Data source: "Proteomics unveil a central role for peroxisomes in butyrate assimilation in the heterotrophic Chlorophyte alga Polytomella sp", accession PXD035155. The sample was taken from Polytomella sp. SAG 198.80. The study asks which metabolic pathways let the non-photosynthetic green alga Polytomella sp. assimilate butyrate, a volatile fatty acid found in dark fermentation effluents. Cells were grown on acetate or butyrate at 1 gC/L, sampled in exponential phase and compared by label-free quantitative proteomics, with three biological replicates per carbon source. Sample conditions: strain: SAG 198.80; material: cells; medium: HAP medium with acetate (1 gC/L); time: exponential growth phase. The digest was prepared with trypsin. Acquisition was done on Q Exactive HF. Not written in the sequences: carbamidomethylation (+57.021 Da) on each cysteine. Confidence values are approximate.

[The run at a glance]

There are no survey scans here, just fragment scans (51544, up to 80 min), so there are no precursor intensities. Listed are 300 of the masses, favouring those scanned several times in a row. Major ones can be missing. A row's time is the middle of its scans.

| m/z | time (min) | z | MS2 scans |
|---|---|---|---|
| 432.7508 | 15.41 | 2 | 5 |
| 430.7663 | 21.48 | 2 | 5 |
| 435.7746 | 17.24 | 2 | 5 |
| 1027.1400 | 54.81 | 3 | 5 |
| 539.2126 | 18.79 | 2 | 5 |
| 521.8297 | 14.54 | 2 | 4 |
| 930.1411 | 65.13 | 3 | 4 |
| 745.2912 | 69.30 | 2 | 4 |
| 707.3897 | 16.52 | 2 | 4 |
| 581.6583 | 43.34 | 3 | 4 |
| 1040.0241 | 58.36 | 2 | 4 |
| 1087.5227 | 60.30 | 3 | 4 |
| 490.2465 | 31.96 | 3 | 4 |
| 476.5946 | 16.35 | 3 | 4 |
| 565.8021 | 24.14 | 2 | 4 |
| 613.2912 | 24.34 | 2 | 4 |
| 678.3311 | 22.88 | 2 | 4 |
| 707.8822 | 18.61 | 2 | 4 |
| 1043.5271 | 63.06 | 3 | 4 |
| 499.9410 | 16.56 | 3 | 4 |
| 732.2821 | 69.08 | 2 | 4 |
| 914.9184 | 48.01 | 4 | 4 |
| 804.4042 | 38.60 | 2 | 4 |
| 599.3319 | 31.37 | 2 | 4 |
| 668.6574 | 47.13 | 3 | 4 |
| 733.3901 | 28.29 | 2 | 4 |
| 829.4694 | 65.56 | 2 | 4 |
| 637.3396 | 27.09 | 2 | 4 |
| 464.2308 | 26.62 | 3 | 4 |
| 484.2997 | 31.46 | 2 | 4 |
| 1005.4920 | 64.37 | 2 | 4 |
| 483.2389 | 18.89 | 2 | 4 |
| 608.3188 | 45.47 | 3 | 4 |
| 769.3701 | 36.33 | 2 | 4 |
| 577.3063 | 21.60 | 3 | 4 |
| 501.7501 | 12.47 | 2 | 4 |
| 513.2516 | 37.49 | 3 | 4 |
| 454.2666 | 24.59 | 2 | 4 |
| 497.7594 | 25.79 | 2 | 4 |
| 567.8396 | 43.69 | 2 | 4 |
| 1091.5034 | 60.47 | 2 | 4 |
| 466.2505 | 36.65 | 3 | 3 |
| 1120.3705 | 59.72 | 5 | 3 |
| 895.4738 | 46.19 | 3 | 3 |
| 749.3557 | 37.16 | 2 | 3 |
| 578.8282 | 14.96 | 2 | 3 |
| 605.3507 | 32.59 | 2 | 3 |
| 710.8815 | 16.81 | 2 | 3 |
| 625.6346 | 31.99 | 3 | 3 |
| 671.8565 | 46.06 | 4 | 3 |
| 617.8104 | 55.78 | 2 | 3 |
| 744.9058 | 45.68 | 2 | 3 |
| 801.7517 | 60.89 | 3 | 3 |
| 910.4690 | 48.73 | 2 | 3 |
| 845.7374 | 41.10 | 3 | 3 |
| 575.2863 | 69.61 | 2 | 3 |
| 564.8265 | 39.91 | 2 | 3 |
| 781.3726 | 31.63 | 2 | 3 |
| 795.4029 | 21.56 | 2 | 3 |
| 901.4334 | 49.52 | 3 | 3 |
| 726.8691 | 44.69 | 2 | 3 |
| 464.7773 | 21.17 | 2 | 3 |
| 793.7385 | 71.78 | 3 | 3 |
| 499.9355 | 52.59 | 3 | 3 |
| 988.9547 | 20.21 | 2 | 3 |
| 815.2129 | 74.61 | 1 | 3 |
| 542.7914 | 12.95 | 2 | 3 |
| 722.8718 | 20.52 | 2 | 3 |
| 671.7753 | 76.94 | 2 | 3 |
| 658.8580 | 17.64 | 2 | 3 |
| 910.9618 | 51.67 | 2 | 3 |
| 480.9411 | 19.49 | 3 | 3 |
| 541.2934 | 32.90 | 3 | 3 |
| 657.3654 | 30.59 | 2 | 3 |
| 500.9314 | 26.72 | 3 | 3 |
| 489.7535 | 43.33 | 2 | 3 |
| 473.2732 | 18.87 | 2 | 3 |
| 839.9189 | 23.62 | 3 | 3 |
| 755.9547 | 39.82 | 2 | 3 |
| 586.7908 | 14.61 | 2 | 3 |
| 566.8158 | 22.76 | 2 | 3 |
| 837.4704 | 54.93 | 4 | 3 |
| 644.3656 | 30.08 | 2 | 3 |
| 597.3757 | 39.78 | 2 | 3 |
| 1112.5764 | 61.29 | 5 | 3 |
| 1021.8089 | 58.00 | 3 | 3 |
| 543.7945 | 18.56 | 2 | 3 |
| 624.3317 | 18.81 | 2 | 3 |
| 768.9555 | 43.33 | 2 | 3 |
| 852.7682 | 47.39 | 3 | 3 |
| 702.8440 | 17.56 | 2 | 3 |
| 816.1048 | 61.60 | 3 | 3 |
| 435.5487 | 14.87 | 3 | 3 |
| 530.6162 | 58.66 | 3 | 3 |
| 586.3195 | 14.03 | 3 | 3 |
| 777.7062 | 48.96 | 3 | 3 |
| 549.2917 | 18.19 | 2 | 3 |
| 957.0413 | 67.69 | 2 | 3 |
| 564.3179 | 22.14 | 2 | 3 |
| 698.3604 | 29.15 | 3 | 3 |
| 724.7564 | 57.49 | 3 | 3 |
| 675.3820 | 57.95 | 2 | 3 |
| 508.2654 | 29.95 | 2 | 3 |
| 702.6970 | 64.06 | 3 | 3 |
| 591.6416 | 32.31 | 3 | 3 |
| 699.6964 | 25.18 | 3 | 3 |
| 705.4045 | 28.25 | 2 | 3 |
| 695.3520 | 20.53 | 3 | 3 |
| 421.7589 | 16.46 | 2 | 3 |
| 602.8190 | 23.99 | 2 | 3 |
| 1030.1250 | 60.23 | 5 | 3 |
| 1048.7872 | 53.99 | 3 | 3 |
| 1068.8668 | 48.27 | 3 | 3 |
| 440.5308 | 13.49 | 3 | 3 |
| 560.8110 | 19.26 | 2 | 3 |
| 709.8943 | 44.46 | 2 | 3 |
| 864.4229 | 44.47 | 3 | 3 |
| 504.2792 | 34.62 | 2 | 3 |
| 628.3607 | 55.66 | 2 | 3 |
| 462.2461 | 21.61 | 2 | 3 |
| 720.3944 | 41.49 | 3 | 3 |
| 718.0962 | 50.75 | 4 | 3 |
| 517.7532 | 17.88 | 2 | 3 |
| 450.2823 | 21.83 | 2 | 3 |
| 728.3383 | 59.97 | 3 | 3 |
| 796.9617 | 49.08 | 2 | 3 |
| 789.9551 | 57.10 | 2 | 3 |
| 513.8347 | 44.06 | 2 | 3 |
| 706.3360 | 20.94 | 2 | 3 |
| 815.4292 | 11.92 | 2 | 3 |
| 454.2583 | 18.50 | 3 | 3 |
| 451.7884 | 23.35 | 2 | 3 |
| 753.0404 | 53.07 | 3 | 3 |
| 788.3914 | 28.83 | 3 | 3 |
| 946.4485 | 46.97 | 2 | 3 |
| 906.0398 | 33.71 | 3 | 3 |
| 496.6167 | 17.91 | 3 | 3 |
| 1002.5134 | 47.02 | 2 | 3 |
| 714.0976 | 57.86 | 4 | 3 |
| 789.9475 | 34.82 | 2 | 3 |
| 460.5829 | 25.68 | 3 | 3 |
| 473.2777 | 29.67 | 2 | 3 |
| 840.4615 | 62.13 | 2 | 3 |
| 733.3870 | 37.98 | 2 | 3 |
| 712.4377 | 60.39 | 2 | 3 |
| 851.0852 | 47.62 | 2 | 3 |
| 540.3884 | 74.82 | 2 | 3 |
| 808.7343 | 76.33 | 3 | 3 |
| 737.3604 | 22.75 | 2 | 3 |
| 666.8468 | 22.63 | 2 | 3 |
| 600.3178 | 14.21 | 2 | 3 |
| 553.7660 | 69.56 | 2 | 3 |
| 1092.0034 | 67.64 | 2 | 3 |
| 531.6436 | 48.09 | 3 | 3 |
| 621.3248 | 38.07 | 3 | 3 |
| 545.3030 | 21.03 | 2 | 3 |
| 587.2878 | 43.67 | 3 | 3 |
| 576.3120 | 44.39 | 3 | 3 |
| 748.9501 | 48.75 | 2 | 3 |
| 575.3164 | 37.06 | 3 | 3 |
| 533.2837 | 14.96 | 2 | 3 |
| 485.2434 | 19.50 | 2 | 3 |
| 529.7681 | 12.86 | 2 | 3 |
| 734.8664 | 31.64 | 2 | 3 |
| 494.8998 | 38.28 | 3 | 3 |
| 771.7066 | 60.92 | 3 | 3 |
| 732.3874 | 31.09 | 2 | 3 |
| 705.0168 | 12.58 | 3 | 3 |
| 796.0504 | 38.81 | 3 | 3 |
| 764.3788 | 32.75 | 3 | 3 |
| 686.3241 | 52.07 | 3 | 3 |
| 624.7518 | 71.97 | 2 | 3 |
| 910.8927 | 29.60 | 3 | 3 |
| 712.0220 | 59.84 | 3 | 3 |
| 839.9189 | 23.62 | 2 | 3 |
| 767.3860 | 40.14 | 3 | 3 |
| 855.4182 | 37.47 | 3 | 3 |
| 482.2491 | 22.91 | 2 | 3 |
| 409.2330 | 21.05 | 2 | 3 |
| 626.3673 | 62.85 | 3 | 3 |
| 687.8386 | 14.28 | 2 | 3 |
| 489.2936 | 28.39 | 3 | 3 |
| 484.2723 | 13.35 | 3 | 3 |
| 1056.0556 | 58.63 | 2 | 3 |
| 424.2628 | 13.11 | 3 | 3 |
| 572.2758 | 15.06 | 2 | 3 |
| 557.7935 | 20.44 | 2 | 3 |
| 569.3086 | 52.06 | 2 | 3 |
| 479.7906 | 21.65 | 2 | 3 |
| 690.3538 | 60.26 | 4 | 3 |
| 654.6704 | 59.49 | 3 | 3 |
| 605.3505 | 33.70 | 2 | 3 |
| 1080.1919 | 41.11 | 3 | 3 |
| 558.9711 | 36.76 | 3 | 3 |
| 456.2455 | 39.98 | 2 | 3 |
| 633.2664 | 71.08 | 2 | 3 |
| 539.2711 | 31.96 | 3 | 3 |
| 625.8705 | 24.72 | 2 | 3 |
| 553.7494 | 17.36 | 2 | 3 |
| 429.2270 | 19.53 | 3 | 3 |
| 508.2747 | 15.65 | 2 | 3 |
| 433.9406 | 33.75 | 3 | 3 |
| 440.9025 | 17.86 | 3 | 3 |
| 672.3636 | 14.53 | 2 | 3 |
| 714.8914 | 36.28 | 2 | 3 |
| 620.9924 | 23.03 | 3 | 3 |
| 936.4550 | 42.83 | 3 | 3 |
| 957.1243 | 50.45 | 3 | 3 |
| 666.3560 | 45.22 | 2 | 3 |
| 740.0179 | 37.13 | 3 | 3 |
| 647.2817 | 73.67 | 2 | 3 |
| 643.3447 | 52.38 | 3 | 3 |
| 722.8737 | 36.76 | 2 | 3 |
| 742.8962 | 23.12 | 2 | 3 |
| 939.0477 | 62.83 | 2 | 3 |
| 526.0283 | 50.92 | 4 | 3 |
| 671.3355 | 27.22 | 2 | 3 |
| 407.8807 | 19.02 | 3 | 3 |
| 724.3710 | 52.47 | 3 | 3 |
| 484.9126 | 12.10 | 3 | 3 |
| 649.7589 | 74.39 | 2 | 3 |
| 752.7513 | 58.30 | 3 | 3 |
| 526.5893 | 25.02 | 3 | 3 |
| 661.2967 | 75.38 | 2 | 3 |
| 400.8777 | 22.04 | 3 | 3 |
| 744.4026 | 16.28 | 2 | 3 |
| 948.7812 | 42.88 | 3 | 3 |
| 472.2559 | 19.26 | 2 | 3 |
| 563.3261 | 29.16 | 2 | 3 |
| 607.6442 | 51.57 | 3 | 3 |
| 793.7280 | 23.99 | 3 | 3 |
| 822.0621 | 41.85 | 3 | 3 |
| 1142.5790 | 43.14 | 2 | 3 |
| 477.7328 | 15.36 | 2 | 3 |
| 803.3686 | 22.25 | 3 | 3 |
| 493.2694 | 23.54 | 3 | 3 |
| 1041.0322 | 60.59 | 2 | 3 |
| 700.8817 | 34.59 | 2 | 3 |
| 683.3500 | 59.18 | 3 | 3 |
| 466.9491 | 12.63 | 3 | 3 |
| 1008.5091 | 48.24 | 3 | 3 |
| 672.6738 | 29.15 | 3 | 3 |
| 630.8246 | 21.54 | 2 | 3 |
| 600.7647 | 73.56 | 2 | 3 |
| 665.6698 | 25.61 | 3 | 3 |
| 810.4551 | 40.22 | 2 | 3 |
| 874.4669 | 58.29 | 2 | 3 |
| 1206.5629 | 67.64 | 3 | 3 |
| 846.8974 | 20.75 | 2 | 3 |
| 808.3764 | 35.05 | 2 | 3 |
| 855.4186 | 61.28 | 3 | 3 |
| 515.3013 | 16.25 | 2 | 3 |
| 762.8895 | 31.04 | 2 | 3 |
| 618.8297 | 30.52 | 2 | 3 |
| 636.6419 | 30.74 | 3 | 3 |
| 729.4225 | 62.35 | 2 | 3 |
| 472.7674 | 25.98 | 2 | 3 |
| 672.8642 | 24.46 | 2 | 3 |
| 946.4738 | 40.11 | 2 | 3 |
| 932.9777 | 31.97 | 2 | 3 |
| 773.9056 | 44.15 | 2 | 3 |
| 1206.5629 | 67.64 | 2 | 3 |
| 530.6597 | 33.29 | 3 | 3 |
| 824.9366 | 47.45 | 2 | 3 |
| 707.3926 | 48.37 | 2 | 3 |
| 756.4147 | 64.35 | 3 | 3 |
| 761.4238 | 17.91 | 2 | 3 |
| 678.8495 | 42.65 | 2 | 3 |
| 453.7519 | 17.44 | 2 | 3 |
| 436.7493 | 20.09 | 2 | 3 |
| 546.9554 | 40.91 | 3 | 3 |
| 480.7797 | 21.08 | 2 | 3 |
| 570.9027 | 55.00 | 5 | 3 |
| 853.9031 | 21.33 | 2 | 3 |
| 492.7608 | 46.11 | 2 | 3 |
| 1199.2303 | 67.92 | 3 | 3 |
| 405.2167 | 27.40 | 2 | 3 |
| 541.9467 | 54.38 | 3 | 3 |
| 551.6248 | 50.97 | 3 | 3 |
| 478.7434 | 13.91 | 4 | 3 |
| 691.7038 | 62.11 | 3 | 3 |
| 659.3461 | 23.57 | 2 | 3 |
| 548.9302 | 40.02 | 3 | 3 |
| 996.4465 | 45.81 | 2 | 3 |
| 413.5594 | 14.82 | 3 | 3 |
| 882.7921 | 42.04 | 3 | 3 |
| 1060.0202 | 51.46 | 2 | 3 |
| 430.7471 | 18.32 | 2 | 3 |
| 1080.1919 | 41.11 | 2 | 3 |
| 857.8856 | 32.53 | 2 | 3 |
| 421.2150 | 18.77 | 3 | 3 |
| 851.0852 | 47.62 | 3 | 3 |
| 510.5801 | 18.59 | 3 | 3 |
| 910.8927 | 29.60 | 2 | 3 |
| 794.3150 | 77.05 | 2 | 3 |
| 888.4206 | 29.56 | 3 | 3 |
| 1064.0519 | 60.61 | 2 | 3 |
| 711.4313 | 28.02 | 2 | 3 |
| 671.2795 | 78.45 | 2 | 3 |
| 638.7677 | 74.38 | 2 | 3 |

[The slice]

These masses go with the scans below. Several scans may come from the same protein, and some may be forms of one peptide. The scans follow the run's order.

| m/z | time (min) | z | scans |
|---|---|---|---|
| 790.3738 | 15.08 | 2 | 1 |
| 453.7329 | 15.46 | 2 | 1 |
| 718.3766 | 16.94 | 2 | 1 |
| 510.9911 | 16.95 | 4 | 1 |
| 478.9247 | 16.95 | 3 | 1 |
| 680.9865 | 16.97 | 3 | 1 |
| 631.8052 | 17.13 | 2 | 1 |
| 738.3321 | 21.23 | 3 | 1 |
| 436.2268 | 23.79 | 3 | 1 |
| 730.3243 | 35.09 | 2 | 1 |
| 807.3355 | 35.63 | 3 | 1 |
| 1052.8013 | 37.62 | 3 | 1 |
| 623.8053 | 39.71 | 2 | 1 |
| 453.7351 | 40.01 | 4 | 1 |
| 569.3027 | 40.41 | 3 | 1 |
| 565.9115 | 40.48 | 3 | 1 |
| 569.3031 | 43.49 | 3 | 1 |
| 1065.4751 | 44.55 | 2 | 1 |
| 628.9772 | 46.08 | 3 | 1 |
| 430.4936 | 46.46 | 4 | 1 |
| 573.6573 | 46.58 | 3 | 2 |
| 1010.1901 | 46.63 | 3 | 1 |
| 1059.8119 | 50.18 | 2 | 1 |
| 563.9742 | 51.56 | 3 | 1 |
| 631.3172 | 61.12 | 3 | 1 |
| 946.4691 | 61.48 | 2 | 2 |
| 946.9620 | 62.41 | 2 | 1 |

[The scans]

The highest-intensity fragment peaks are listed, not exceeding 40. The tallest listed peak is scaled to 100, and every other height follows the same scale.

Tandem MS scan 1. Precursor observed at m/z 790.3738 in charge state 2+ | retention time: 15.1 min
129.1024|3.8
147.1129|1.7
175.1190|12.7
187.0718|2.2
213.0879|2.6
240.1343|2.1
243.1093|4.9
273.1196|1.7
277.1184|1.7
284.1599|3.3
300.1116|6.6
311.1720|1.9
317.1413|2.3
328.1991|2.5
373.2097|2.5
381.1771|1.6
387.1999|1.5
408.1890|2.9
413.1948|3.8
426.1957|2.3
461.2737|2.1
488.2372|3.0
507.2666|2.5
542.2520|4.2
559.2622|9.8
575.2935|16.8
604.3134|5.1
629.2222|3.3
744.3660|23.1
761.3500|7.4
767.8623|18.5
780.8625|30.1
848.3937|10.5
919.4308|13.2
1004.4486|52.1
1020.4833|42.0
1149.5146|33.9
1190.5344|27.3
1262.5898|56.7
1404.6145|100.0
Potential peptides:
1) CRLETASGEWVDR as its M+1 isotope (confidence 0.99)
Assignments: 175.1190 y1, 187.0718 GE internal, 273.1196 y2-NH3, 300.1116 b2-NH3, 317.1413 b2, 381.1771 y6++, 413.1948 b3-NH3, 559.2622 b4, 575.2935 y4, 761.3500 y6, 780.8625 precursor-H2O++, 848.3937 y7, 919.4308 y8, 1004.4486 b9, 1020.4833 y9, 1149.5146 y10, 1190.5344 b10, 1262.5898 y11, 1404.6145 b12

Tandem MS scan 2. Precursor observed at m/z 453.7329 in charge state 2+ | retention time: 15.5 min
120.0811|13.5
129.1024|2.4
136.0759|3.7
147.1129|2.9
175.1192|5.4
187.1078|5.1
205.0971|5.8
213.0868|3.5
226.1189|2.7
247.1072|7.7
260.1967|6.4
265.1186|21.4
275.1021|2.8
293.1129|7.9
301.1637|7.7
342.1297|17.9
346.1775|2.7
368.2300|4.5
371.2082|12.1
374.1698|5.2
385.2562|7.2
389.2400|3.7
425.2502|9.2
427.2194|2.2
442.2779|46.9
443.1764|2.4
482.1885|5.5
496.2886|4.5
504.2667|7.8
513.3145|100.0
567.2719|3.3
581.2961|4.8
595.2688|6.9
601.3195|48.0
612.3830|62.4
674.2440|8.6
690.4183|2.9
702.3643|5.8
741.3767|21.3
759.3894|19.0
Potential peptides:
1) FGTPDELK (confidence 0.99)
Assignments: 120.0811 imm. F, 129.1024 y1-H2O, 147.1129 y1, 205.0971 b2, 260.1967 y2, 301.1637 y5++, 342.1297 PDE internal, 389.2400 y3, 443.1764 TPDE internal, 504.2667 y4, 601.3195 y5, 702.3643 y6, 741.3767 y7-H2O, 759.3894 y7
Probable co-eluting peptide: EYVAGPLR/2 at m/z 452.75, with 175.1192 y1, 293.1129 b2, 385.2562 y3, 442.2779 y4, 513.3145 y5, 612.3830 y6

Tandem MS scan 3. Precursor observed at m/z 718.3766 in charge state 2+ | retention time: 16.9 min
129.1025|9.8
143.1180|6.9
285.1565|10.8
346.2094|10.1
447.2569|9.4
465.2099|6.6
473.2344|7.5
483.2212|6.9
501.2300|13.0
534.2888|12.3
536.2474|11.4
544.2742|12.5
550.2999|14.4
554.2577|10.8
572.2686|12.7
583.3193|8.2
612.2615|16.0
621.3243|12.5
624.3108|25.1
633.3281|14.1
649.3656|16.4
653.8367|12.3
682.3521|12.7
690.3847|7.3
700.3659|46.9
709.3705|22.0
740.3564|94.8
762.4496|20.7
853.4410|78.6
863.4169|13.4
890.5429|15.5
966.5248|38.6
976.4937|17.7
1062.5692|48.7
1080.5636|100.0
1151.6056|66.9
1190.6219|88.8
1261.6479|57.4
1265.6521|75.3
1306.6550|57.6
Potential peptides:
1) KDEGDKLVVFER as its M+1 isotope (confidence 0.90)
Assignments: 550.2999 y4, 649.3656 y5, 653.8367 y11++, 709.3705 precursor-NH3++, 762.4496 y6, 890.5429 y7, 966.5248 b9-H2O, 1306.6550 y11

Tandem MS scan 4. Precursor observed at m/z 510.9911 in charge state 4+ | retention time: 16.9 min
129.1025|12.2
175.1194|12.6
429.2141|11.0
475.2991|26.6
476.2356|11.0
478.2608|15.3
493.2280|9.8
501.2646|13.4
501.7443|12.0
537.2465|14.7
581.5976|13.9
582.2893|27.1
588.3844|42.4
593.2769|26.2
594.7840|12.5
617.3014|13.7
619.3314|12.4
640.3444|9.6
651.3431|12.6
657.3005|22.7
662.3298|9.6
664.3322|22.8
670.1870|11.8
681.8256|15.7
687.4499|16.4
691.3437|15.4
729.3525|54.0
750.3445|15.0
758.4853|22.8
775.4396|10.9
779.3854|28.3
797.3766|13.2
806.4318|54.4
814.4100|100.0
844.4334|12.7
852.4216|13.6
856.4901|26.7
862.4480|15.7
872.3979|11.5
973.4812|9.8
Potential peptides:
1) NAIDQHEGGFDKFSQGYK (confidence 0.90)
Assignments: 129.1025 y1-H2O, 581.5976 y15+++, 582.2893 y5, 617.3014 y11++, 681.8256 y12++, 729.3525 y6, 750.3445 y13++

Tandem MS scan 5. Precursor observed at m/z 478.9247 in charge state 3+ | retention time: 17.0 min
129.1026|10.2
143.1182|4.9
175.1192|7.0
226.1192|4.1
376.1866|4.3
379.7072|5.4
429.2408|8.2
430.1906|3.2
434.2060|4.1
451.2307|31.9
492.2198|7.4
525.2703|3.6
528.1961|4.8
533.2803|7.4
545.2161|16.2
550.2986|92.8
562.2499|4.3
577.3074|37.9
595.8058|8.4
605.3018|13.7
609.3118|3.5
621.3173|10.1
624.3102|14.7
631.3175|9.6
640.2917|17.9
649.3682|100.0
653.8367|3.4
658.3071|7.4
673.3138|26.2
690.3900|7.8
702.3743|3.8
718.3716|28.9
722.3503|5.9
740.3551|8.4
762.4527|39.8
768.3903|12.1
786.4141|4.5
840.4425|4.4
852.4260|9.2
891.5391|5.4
Potential peptides:
1) KDEGDKLVVFER (confidence 0.99)
Assignments: 175.1192 y1, 226.1192 y3++, 376.1866 VFE internal, 430.1906 b4, 434.2060 y3-NH3, 451.2307 y3, 528.1961 b5-NH3, 545.2161 b5, 550.2986 y4, 649.3682 y5, 653.8367 y11++, 673.3138 b6, 762.4527 y6, 768.3903 b7-H2O

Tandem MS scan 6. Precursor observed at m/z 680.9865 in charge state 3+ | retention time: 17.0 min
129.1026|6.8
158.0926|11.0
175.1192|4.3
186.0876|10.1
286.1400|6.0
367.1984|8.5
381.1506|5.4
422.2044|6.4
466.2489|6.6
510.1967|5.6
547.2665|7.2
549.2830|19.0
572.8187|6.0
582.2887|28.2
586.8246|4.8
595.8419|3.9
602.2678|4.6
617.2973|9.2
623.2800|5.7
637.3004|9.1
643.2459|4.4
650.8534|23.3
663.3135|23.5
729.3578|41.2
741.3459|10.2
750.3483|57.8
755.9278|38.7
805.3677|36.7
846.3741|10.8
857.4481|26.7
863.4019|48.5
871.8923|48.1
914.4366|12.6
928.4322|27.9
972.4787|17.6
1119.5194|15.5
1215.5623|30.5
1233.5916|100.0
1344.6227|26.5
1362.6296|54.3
The same neutral mass as scan 4, in a different charge state and at about the same time. Shared peaks include that scan's y5, y6, y11++ and y13++.
Potential peptides:
1) NAIDQHEGGFDKFSQGYK (confidence 0.99)
Assignments: 129.1026 y1-H2O, 158.0926 a2, 186.0876 b2, 367.1984 y3, 381.1506 DQH internal, 510.1967 DQHE internal, 582.2887 y5, 617.2973 y11++, 729.3578 y6, 741.3459 y13-H2O++, 750.3483 y13++, 805.3677 y14-H2O++, 857.4481 y7, 871.8923 y15++, 928.4322 y16++, 972.4787 y8, 1233.5916 y11, 1344.6227 y12-H2O, 1362.6296 y12

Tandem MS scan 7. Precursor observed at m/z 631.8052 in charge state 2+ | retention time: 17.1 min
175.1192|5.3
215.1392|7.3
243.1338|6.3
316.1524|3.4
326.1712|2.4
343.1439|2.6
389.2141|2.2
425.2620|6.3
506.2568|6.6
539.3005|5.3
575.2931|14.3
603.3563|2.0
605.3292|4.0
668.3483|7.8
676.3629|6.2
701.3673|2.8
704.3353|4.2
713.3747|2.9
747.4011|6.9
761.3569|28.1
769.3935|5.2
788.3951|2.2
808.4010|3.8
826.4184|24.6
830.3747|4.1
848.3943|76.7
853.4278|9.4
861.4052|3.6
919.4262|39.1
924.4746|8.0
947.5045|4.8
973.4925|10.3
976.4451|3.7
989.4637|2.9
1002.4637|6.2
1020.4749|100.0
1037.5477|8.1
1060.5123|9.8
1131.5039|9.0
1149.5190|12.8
Potential peptides:
1) LETASGEWVDR (confidence 0.99)
Assignments: 175.1192 y1, 215.1392 a2, 243.1338 b2, 326.1712 b3-H2O, 389.2141 y3, 575.2931 y4, 704.3353 y5, 761.3569 y6, 830.3747 y7-H2O, 848.3943 y7, 919.4262 y8, 1002.4637 y9-H2O, 1020.4749 y9, 1131.5039 y10-H2O, 1149.5190 y10

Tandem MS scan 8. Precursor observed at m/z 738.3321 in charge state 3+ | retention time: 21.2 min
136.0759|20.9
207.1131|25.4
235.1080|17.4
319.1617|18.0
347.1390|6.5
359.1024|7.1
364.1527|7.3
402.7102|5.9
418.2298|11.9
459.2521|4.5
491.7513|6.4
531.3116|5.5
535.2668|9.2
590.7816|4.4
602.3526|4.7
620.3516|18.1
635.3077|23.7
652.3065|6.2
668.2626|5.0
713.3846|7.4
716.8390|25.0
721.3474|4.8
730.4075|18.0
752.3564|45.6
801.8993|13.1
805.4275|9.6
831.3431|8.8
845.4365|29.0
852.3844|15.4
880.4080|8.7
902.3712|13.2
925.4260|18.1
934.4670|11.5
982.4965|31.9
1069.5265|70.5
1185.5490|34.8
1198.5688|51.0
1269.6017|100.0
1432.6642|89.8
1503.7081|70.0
Potential peptides:
1) YAESCVAYAESHDQALVGDK (confidence 0.99)
Assignments: 136.0759 imm. Y, 207.1131 a2, 235.1080 b2, 319.1617 y3, 347.1390 SCV internal, 364.1527 b3, 418.2298 y4, 491.7513 y9++, 531.3116 y5, 535.2668 y10++, 590.7816 y11-H2O++, 602.3526 y6, 635.3077 y12++, 713.3846 y7-NH3, 716.8390 y13++, 730.4075 y7, 752.3564 y14++, 801.8993 y15++, 845.4365 y8, 925.4260 y17++, 982.4965 y9, 1069.5265 y10, 1198.5688 y11, 1269.6017 y12, 1432.6642 y13, 1503.7081 y14

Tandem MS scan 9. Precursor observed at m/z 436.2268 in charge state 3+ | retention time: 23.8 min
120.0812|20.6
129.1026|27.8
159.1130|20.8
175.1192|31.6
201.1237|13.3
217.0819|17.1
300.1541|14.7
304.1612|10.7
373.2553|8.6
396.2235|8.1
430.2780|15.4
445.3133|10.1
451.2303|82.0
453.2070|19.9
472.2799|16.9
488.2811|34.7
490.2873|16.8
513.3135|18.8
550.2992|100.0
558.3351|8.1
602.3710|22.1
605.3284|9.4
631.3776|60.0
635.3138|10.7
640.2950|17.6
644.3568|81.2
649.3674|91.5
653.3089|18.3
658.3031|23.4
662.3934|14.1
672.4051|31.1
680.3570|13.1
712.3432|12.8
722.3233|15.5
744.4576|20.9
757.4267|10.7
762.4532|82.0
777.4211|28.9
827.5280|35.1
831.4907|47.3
Against scan 5, the neutral mass is about 128.09 Da lighter. The peaks in common include scan 5's y1, y3, y4, y5 and y6.
Potential peptides:
1) DEGDKLVVFER (confidence 0.99)
Assignments: 120.0812 imm. F, 175.1192 y1, 217.0819 a2, 304.1612 y2, 451.2303 y3, 550.2992 y4, 640.2950 b6-H2O, 649.3674 y5, 658.3031 b6, 762.4532 y6

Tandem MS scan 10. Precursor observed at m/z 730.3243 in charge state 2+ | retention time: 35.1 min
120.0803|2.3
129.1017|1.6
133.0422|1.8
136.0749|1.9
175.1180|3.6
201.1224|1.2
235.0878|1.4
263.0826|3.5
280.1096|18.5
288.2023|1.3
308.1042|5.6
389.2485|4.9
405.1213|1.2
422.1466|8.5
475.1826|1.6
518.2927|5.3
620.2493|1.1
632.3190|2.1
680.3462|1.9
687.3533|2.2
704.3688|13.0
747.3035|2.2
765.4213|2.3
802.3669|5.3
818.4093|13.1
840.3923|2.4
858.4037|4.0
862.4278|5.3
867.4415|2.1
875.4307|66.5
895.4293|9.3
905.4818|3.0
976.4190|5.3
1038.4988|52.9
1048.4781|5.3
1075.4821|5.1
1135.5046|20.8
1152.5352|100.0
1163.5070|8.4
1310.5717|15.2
Potential peptides:
1) CFNYGNWETLR (confidence 0.99)
Assignments: 120.0803 imm. F, 133.0422 a1, 136.0749 imm. Y, 175.1180 y1, 280.1096 a2, 288.2023 y2, 308.1042 b2, 389.2485 y3, 405.1213 b3-NH3, 422.1466 b3, 518.2927 y4, 704.3688 y5, 818.4093 y6, 858.4037 y7-NH3, 875.4307 y7, 1038.4988 y8, 1135.5046 y9-NH3, 1152.5352 y9

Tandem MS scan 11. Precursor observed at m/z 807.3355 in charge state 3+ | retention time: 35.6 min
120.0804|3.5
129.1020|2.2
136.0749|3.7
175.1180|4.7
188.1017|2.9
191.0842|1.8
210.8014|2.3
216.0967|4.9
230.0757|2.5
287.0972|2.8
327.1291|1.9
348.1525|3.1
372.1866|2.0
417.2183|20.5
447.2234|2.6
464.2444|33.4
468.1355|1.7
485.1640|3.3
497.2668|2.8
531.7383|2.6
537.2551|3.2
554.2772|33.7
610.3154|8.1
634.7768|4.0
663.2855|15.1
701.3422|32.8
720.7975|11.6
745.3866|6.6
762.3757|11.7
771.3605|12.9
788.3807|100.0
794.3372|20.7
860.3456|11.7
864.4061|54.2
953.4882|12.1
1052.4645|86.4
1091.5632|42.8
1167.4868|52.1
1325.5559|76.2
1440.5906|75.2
Potential peptides:
1) NTNDGISMFDGTDGMYFHGGQR (confidence 0.99)
Assignments: 120.0804 imm. F, 136.0749 imm. Y, 175.1180 y1, 188.1017 a2, 216.0967 b2, 230.0757 ND internal, 287.0972 NDG internal, 417.2183 y4, 485.1640 b5-NH3, 537.2551 y5-NH3, 554.2772 y5, 634.7768 y11++, 663.2855 y12++, 701.3422 y6, 720.7975 y13++, 794.3372 y14++, 864.4061 y7, 1052.4645 y9, 1167.4868 y10, 1325.5559 y12, 1440.5906 y13

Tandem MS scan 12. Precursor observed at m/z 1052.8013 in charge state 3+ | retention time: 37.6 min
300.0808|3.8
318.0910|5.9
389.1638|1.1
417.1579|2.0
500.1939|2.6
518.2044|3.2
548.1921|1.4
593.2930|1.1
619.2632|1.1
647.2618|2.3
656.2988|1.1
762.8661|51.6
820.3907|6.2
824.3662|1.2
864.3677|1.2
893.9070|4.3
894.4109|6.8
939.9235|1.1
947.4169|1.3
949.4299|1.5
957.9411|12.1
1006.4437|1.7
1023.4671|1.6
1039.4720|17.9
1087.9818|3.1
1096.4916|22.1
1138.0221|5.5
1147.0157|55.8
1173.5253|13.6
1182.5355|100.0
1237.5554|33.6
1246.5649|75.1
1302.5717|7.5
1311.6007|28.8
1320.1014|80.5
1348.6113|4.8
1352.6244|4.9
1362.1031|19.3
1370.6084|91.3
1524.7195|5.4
Potential peptides:
1) DSDVTFQATNYQFDGRPCSFQVYSPAR (confidence 0.99)
Assignments: 300.0808 b3-H2O, 318.0910 b3, 389.1638 a4, 417.1579 b4, 500.1939 b5-H2O, 518.2044 b5, 593.2930 y5, 647.2618 b6-H2O, 656.2988 y11++, 762.8661 y13++, 864.3677 b8, 893.9070 y15++, 894.4109 y15++ isotope, 949.4299 y16-NH3++, 957.9411 y16++, 1039.4720 y17++, 1087.9818 y18-NH3++, 1096.4916 y18++, 1138.0221 y19-H2O++, 1147.0157 y19++, 1173.5253 y20-H2O++, 1182.5355 y20++, 1237.5554 y21-H2O++, 1246.5649 y21++, 1311.6007 y11, 1320.1014 y22++, 1362.1031 y23-NH3++, 1370.6084 y23++, 1524.7195 y13

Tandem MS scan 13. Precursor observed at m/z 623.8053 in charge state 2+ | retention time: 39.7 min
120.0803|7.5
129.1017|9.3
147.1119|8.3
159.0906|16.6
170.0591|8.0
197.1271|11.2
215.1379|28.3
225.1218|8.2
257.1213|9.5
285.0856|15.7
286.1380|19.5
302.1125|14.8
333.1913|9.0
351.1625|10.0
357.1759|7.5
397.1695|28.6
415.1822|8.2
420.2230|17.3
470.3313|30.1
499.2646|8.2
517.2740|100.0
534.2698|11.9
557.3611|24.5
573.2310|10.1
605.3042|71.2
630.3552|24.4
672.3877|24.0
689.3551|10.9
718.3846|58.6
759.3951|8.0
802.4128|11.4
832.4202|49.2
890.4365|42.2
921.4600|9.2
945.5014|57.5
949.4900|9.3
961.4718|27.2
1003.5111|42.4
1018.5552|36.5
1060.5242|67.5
Potential peptides:
1) WDLCDSPILK (confidence 0.99)
Assignments: 129.1017 y1-H2O, 147.1119 y1, 159.0906 imm. W, 302.1125 b2, 470.3313 y4, 557.3611 y5, 672.3877 y6, 832.4202 y7, 945.5014 y8, 1060.5242 y9
Probable co-eluting peptide: EIGDLIANAMAK/2 at m/z 623.33, with 415.1822 b4, 420.2230 y4, 534.2698 y5, 605.3042 y6, 718.3846 y7, 1003.5111 y10

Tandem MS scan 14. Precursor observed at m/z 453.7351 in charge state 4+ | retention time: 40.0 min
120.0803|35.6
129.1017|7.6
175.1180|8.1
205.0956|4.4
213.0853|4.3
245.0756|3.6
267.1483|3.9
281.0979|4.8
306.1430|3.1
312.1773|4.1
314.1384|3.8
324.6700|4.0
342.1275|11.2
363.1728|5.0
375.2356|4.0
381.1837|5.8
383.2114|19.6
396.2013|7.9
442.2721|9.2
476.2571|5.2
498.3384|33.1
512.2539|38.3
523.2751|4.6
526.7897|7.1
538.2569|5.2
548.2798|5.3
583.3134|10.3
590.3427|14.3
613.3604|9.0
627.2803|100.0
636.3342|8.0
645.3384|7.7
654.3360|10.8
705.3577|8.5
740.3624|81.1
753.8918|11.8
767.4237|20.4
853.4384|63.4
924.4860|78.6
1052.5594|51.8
Potential peptides:
1) FGTPDELKALIDEAHR (confidence 0.99)
Assignments: 120.0803 imm. F, 175.1180 y1, 205.0956 b2, 213.0853 PD internal, 245.0756 DE internal, 306.1430 b3, 312.1773 y2, 342.1275 PDE internal, 383.2114 y3, 512.2539 y4, 526.7897 y9++, 627.2803 y5, 654.3360 PDELKA internal, 740.3624 y6, 753.8918 y13++, 853.4384 y7, 924.4860 y8

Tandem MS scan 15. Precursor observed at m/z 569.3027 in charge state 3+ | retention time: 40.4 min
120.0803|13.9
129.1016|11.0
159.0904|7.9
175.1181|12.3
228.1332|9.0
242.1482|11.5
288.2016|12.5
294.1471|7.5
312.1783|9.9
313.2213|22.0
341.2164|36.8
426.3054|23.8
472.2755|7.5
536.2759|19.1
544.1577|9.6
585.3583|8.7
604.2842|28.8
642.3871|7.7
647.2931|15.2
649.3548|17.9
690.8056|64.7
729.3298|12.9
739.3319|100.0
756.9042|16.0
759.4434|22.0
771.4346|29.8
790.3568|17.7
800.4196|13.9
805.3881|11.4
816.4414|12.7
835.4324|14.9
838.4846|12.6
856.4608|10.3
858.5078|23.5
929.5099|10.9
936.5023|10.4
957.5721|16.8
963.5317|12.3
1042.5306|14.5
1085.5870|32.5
Potential peptides:
1) LQMAIADKWIELM[+15.9949]K (confidence 0.90)
Assignments: 129.1016 y1-H2O, 159.0904 imm. W, 242.1482 b2, 294.1471 y2, 472.2755 y4-CH4SO, 536.2759 y4, 585.3583 y5-CH4SO, 649.3548 y5, 771.4346 y6-CH4SO, 835.4324 y6, 963.5317 y7, 1085.5870 y9-CH4SO

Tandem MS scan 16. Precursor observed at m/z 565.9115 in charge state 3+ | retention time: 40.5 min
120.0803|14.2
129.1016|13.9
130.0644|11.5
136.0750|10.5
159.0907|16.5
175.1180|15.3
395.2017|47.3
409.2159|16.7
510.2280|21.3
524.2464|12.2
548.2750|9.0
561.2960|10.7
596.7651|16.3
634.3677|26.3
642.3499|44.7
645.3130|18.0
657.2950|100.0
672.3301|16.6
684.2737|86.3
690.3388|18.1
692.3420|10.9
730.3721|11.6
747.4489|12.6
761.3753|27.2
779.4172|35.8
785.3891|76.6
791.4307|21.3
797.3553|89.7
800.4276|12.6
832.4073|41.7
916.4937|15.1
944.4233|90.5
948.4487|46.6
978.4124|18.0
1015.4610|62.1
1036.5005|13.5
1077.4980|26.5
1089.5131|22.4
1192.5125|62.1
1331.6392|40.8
Potential peptides:
1) WWMDEYKFDGYR (confidence 0.99)
Assignments: 120.0803 imm. F, 136.0750 imm. Y, 159.0907 imm. W, 175.1180 y1, 395.2017 y3, 510.2280 y4, 596.7651 y9++, 657.2950 y5, 785.3891 y6, 948.4487 y7, 1077.4980 y8, 1192.5125 y9

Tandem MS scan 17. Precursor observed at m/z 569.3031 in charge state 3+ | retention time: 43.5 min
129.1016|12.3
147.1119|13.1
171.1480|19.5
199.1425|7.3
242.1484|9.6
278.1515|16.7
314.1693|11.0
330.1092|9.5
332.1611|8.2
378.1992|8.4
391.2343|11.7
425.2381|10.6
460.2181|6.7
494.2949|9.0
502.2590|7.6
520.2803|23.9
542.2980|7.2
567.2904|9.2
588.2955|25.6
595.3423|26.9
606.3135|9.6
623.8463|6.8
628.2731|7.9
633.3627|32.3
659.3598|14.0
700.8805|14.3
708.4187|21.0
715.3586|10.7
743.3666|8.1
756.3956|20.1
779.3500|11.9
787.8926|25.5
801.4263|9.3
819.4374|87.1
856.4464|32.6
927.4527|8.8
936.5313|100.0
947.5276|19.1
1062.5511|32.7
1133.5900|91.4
Potential peptides:
1) LQM[+15.9949]AIADKWIELMK (confidence 0.99)
Assignments: 129.1016 y1-H2O, 147.1119 y1, 242.1484 b2, 278.1515 y2, 332.1611 M[+15.9949]AI internal, 391.2343 y3, 460.2181 b4, 502.2590 y4-H2O, 520.2803 y4, 623.8463 y10++, 633.3627 y5, 659.3598 y11++, 787.8926 y13-H2O++, 801.4263 y6-H2O, 819.4374 y6, 947.5276 y7, 1062.5511 y8, 1133.5900 y9
Probable co-eluting peptide: VVDLITYIAK/2 at m/z 567.84, with 199.1425 b2, 314.1693 b3, 494.2949 y4, 595.3423 y5, 708.4187 y6, 936.5313 y8

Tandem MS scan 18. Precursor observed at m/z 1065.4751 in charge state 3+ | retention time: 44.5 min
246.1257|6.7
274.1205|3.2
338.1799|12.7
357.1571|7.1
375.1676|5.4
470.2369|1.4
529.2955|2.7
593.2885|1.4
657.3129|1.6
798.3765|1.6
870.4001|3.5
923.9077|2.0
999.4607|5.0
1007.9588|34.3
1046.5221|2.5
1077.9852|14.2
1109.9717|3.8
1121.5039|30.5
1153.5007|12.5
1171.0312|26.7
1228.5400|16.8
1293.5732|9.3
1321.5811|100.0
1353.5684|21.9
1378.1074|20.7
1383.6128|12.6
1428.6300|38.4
Potential peptides:
1) CITIGEDVSGM[+15.9949]PAFCRPWTEGGVGFDYR as its M+1 isotope (confidence 0.90)
Assignments: 246.1257 a2, 274.1205 b2, 338.1799 y2, 357.1571 b3-H2O, 375.1676 b3, 470.2369 b4-H2O, 870.4001 y8, 923.9077 y15++, 999.4607 y9, 1007.9588 y17++, 1077.9852 y19-CH4SO++, 1109.9717 y19++, 1121.5039 y20-CH4SO++, 1153.5007 y20++, 1321.5811 y24-CH4SO++, 1353.5684 y24++, 1383.6128 y12, 1428.6300 b26++

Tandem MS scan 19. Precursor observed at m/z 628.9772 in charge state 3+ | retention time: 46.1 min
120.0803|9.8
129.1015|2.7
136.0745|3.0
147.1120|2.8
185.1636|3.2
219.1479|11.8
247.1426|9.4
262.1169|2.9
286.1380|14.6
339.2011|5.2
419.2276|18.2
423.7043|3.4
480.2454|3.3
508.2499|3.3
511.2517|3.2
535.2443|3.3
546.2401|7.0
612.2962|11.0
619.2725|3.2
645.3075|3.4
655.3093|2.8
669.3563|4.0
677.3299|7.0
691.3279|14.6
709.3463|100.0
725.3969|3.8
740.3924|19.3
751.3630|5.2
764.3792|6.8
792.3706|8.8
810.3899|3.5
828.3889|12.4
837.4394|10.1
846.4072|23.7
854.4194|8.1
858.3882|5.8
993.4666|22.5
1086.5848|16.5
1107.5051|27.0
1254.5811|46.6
Potential peptides:
1) GDLVFVFNFHPTNSYK (confidence 0.99)
Assignments: 120.0803 imm. F, 129.1015 y1-H2O, 136.0745 imm. Y, 147.1120 y1, 219.1479 VF-CO internal, 247.1426 VF internal, 262.1169 FN internal, 286.1380 b3, 423.7043 y7++, 508.2499 FVFN internal, 511.2517 y4, 546.2401 FNFH internal, 612.2962 y5, 677.3299 y11++, 691.3279 y6-H2O, 709.3463 y6, 828.3889 y7-H2O, 846.4072 y7, 993.4666 y8, 1107.5051 y9, 1254.5811 y10

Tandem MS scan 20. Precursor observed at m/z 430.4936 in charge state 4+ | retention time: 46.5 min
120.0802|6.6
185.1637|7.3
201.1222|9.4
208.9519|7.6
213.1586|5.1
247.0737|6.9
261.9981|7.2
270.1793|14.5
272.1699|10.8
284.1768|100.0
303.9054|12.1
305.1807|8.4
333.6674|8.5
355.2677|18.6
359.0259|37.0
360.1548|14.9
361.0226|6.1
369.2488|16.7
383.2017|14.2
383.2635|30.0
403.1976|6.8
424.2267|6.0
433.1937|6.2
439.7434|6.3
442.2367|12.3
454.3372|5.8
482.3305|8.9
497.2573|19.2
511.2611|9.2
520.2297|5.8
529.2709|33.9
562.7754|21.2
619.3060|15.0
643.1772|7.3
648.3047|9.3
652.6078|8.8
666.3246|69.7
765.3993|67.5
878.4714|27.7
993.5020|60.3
Potential peptides:
1) LGLVVLMDIVHSHASK (confidence 0.99)
Assignments: 185.1637 LV-CO internal, 213.1586 LV internal, 247.0737 MD internal, 270.1793 GLV internal, 305.1807 y3, 333.6674 y6++, 355.2677 a4, 360.1548 LMD internal, 369.2488 GLVV internal, 383.2017 y7++, 383.2635 b4, 424.2267 y4-H2O, 433.1937 HSHA internal, 439.7434 y8++, 442.2367 y4, 454.3372 a5, 482.3305 b5, 497.2573 y9++, 511.2611 y5-H2O, 529.2709 y5, 562.7754 y10++, 666.3246 y6, 765.3993 y7, 878.4714 y8, 993.5020 y9

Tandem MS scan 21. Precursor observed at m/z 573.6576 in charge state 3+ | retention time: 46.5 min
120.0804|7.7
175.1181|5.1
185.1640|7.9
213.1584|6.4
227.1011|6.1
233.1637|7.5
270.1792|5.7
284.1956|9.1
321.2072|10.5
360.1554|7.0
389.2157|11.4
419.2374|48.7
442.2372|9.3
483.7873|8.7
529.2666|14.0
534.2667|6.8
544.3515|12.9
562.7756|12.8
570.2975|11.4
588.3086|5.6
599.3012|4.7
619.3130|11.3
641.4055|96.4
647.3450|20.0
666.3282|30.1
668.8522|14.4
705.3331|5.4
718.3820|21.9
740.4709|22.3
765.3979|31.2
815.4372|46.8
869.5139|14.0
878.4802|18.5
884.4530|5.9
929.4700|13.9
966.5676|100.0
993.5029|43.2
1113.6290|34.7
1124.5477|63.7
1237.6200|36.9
The same neutral mass as scan 20, at another charge and at about the same time. The peaks in common include that scan's y4, y5, y6, y7, y8, y9 and y10++.
Potential peptides:
1) LGLVVLMDIVHSHASK (confidence 0.99)
Assignments: 270.1792 GLV internal, 284.1956 b3, 360.1554 LMD internal, 442.2372 y4, 529.2666 y5, 562.7756 y10++, 619.3130 y11++, 666.3282 y6, 668.8522 y12++, 718.3820 y13++, 765.3979 y7, 878.4802 y8, 993.5029 y9, 1124.5477 y10, 1237.6200 y11

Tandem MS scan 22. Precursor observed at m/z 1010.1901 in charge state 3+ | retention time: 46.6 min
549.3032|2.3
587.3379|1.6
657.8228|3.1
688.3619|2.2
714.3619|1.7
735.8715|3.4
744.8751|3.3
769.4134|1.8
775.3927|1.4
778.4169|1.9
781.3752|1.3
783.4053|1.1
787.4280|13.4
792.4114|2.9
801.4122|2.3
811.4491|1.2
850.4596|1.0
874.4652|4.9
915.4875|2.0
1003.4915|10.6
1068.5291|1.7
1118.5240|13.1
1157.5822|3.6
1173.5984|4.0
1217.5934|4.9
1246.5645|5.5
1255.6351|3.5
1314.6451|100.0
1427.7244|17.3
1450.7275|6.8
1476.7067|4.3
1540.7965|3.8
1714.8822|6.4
Potential peptides:
1) KPEVSFVKEEVESILPVDESAEAEVIR (confidence 0.90)
Assignments: 587.3379 y5, 657.8228 y12++, 688.3619 b6, 714.3619 y13++, 735.8715 b13-H2O++, 744.8751 b13++, 769.4134 b7-H2O, 787.4280 b7, 792.4114 b14-H2O++, 801.4122 b14++, 874.4652 y8, 1003.4915 y9, 1118.5240 y10, 1173.5984 b10, 1217.5934 y11, 1255.6351 b11-NH3, 1314.6451 y12, 1427.7244 y13, 1450.7275 y26++, 1540.7965 y14, 1714.8822 b15

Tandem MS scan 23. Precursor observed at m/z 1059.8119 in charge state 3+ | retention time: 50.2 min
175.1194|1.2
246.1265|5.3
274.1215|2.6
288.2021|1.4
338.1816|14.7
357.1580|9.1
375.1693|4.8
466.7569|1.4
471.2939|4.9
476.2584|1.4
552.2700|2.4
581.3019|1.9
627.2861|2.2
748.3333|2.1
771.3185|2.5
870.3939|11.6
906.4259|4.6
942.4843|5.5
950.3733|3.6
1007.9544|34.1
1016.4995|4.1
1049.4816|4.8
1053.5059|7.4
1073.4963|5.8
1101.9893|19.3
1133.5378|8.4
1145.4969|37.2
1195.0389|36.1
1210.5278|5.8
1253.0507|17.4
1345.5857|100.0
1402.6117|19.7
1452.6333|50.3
Potential peptides:
1) CITIGEDVSGMPAFCRPWTEGGVGFDYR (confidence 0.90)
Assignments: 175.1194 y1, 246.1265 a2, 274.1215 b2, 338.1816 y2, 357.1580 b3-H2O, 375.1693 b3, 771.3185 b7-H2O, 870.3939 y8, 1007.9544 y17++, 1073.4963 y18++, 1101.9893 y19++, 1145.4969 y20++, 1195.0389 y21++, 1345.5857 y24++, 1452.6333 y26++

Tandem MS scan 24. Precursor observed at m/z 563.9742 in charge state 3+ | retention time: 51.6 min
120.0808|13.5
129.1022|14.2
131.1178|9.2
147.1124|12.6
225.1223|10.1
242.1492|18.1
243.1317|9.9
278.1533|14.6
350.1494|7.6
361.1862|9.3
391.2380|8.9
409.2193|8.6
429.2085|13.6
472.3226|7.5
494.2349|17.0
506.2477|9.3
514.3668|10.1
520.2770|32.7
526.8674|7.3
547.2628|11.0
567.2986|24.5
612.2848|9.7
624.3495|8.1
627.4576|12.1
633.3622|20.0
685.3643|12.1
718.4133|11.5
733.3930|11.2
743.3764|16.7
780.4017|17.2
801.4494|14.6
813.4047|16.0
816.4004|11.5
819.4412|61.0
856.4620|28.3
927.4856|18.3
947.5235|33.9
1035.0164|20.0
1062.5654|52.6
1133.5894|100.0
Against scan 15, the neutral mass is about 15.99 Da lighter. Shared peaks include scan 15's b2. Moved by the same mass: that scan's y2 to 278.1533, y4 to 520.2770, y5 to 633.3622, y6 to 819.4412.
Potential peptides:
1) LQMAIADKWIELMK (confidence 0.99)
Assignments: 129.1022 y1-H2O, 147.1124 y1, 225.1223 b2-NH3, 242.1492 b2, 243.1317 IE internal, 278.1533 y2, 391.2380 y3, 429.2085 WIE internal, 520.2770 y4, 567.2986 y9++, 633.3622 y5, 743.3764 b7, 780.4017 y13-NH3++, 819.4412 y6, 947.5235 y7, 1062.5654 y8, 1133.5894 y9

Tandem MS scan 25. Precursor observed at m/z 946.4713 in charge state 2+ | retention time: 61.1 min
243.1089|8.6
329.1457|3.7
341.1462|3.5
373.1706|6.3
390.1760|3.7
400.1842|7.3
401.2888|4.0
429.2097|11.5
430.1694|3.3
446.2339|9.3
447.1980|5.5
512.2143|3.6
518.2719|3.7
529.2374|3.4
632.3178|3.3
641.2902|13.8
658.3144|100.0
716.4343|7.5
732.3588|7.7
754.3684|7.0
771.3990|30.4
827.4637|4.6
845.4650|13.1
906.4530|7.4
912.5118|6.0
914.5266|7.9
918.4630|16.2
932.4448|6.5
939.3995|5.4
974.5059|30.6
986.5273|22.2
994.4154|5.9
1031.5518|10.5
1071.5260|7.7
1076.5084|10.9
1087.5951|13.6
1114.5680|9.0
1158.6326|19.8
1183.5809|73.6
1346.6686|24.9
Potential peptides:
1) NQFGVWELFLPDQNGK (confidence 0.99)
Assignments: 243.1089 b2, 341.1462 PDQ internal, 390.1760 b3, 429.2097 y4-NH3, 430.1694 b4-NH3, 446.2339 y4, 447.1980 b4, 529.2374 b5-NH3, 641.2902 y6-NH3, 658.3144 y6, 754.3684 y7-NH3, 771.3990 y7, 918.4630 y8, 1031.5518 y9, 1346.6686 y11

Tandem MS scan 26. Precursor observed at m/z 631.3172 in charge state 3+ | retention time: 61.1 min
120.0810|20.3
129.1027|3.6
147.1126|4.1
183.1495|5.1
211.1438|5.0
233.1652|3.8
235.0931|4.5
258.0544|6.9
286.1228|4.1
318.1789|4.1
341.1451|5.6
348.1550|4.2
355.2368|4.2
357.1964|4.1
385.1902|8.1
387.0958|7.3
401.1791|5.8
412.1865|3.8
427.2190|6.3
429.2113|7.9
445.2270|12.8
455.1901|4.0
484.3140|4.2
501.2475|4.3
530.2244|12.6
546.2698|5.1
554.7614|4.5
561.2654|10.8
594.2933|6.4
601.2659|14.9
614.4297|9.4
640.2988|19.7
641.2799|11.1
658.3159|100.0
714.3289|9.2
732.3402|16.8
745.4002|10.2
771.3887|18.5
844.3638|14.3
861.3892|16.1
Potential peptides:
1) NQFGVWELFLPDQNGK (confidence 0.99)
Assignments: 120.0810 imm. F, 129.1027 y1-H2O, 147.1126 y1, 183.1495 LP-CO internal, 211.1438 LP internal, 318.1789 y3, 341.1451 PDQ internal, 429.2113 y4-NH3, 455.1901 PDQN internal, 546.2698 b5, 561.2654 y5, 640.2988 y6-H2O, 641.2799 y6-NH3, 658.3159 y6, 714.3289 b6-H2O, 732.3402 b6, 771.3887 y7, 844.3638 b7-NH3, 861.3892 b7

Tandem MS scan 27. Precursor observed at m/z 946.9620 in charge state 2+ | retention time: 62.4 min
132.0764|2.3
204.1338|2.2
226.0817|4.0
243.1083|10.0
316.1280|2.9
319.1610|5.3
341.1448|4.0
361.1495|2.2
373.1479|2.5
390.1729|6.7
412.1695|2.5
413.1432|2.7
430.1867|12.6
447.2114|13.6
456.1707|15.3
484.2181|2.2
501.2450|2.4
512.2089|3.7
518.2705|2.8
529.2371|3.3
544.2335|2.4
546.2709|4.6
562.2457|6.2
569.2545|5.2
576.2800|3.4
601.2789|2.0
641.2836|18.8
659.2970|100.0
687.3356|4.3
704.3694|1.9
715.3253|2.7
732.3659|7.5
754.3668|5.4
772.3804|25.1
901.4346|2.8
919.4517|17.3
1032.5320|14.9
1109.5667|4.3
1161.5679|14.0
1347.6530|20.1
Against scan 26, the neutral mass is about 0.98 Da heavier. Recurring here: scan 26's b5. Shifted by that mass: that scan's y3 to 319.1610, y5 to 562.2457, y6 to 659.2970, y7 to 772.3804.
Potential peptides:
1) NQFGVWELFLPDQN[+0.9840]GK (confidence 0.99)
Assignments: 204.1338 y2, 226.0817 b2-NH3, 243.1083 b2, 316.1280 WE internal, 319.1610 y3, 341.1448 PDQ internal, 373.1479 b3-NH3, 390.1729 b3, 430.1867 y4-NH3, 456.1707 PDQN[+0.9840] internal, 518.2705 a5, 529.2371 b5-NH3, 544.2335 y5-H2O, 546.2709 b5, 562.2457 y5, 576.2800 WELF internal, 641.2836 y6-H2O, 659.2970 y6, 715.3253 b6-NH3, 754.3668 y7-H2O, 772.3804 y7, 901.4346 y8-H2O, 919.4517 y8, 1032.5320 y9, 1161.5679 y10, 1347.6530 y11

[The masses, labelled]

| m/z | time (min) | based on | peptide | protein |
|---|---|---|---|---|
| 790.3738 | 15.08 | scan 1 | CRLETASGEWVDR as its M+1 isotope | 1,4-alpha-glucan branching enzyme (A0A7S0YKA0) |
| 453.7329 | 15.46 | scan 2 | FGTPDELK | 1,4-alpha-glucan branching enzyme (A0A7S0YKA0) |
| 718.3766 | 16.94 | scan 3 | KDEGDKLVVFER as its M+1 isotope | 1,4-alpha-glucan branching enzyme (A0A7S0YKA0) |
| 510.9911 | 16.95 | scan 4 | NAIDQHEGGFDKFSQGYK | 1,4-alpha-glucan branching enzyme (A0A7S0YKA0) |
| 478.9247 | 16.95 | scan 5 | KDEGDKLVVFER | 1,4-alpha-glucan branching enzyme (A0A7S0YKA0) |
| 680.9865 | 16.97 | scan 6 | NAIDQHEGGFDKFSQGYK | 1,4-alpha-glucan branching enzyme (A0A7S0YKA0) |
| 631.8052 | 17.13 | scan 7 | LETASGEWVDR | 1,4-alpha-glucan branching enzyme (A0A7S0YKA0) |
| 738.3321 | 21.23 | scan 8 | YAESCVAYAESHDQALVGDK | 1,4-alpha-glucan branching enzyme (A0A7S0YKA0) |
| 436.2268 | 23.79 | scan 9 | DEGDKLVVFER | 1,4-alpha-glucan branching enzyme (A0A7S0YKA0) |
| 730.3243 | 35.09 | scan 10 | CFNYGNWETLR | 1,4-alpha-glucan branching enzyme (A0A7S0YKA0) |
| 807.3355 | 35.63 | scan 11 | NTNDGISMFDGTDGMYFHGGQR | 1,4-alpha-glucan branching enzyme (A0A7S0YKA0) |
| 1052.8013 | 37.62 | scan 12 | DSDVTFQATNYQFDGRPCSFQVYSPAR | 1,4-alpha-glucan branching enzyme (A0A7S0YKA0) |
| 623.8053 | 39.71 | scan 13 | WDLCDSPILK | 1,4-alpha-glucan branching enzyme (A0A7S0YKA0) |
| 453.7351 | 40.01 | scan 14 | FGTPDELKALIDEAHR | 1,4-alpha-glucan branching enzyme (A0A7S0YKA0) |
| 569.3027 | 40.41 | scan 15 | LQMAIADKWIELM[+15.9949]K | 1,4-alpha-glucan branching enzyme (A0A7S0YKA0) |
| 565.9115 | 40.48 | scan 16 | WWMDEYKFDGYR | 1,4-alpha-glucan branching enzyme (A0A7S0YKA0) |
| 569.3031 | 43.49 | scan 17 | LQM[+15.9949]AIADKWIELMK | 1,4-alpha-glucan branching enzyme (A0A7S0YKA0) |
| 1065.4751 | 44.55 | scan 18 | CITIGEDVSGM[+15.9949]PAFCRPWTEGGVGFDYR as its M+1 isotope | 1,4-alpha-glucan branching enzyme (A0A7S0YKA0) |
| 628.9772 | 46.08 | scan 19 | GDLVFVFNFHPTNSYK | 1,4-alpha-glucan branching enzyme (A0A7S0YKA0) |
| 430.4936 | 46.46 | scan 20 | LGLVVLMDIVHSHASK | 1,4-alpha-glucan branching enzyme (A0A7S0YKA0) |
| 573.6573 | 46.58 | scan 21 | LGLVVLMDIVHSHASK | 1,4-alpha-glucan branching enzyme (A0A7S0YKA0) |
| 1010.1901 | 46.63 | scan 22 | KPEVSFVKEEVESILPVDESAEAEVIR | 1,4-alpha-glucan branching enzyme (A0A7S0YKA0) |
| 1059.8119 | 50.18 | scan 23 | CITIGEDVSGMPAFCRPWTEGGVGFDYR | 1,4-alpha-glucan branching enzyme (A0A7S0YKA0) |
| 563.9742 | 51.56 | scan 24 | LQMAIADKWIELMK | 1,4-alpha-glucan branching enzyme (A0A7S0YKA0) |
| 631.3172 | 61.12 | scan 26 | NQFGVWELFLPDQNGK | 1,4-alpha-glucan branching enzyme (A0A7S0YKA0) |
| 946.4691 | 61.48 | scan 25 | NQFGVWELFLPDQNGK | 1,4-alpha-glucan branching enzyme (A0A7S0YKA0) |
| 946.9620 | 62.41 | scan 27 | NQFGVWELFLPDQN[+0.9840]GK | 1,4-alpha-glucan branching enzyme (A0A7S0YKA0) |

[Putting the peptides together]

- Scans 1, 2, 3, 4, 5, 6, 7, 8, 9, 10, 11, 12, 13, 14, 15, 16, 17, 18, 19, 20, 21, 22, 23, 24, 25, 26 and 27: 19 peptides of 1,4-alpha-glucan branching enzyme (PPAR00522_LOCUS14959, A0A7S0YKA0, Polytomella parva). These scans cover residues 86-112, 212-229, 276-291, 302-314, 432-485, 495-505, 513-524, 576-617, 638-657, 750-759, 790-817 and 849-875 of its 911 residues.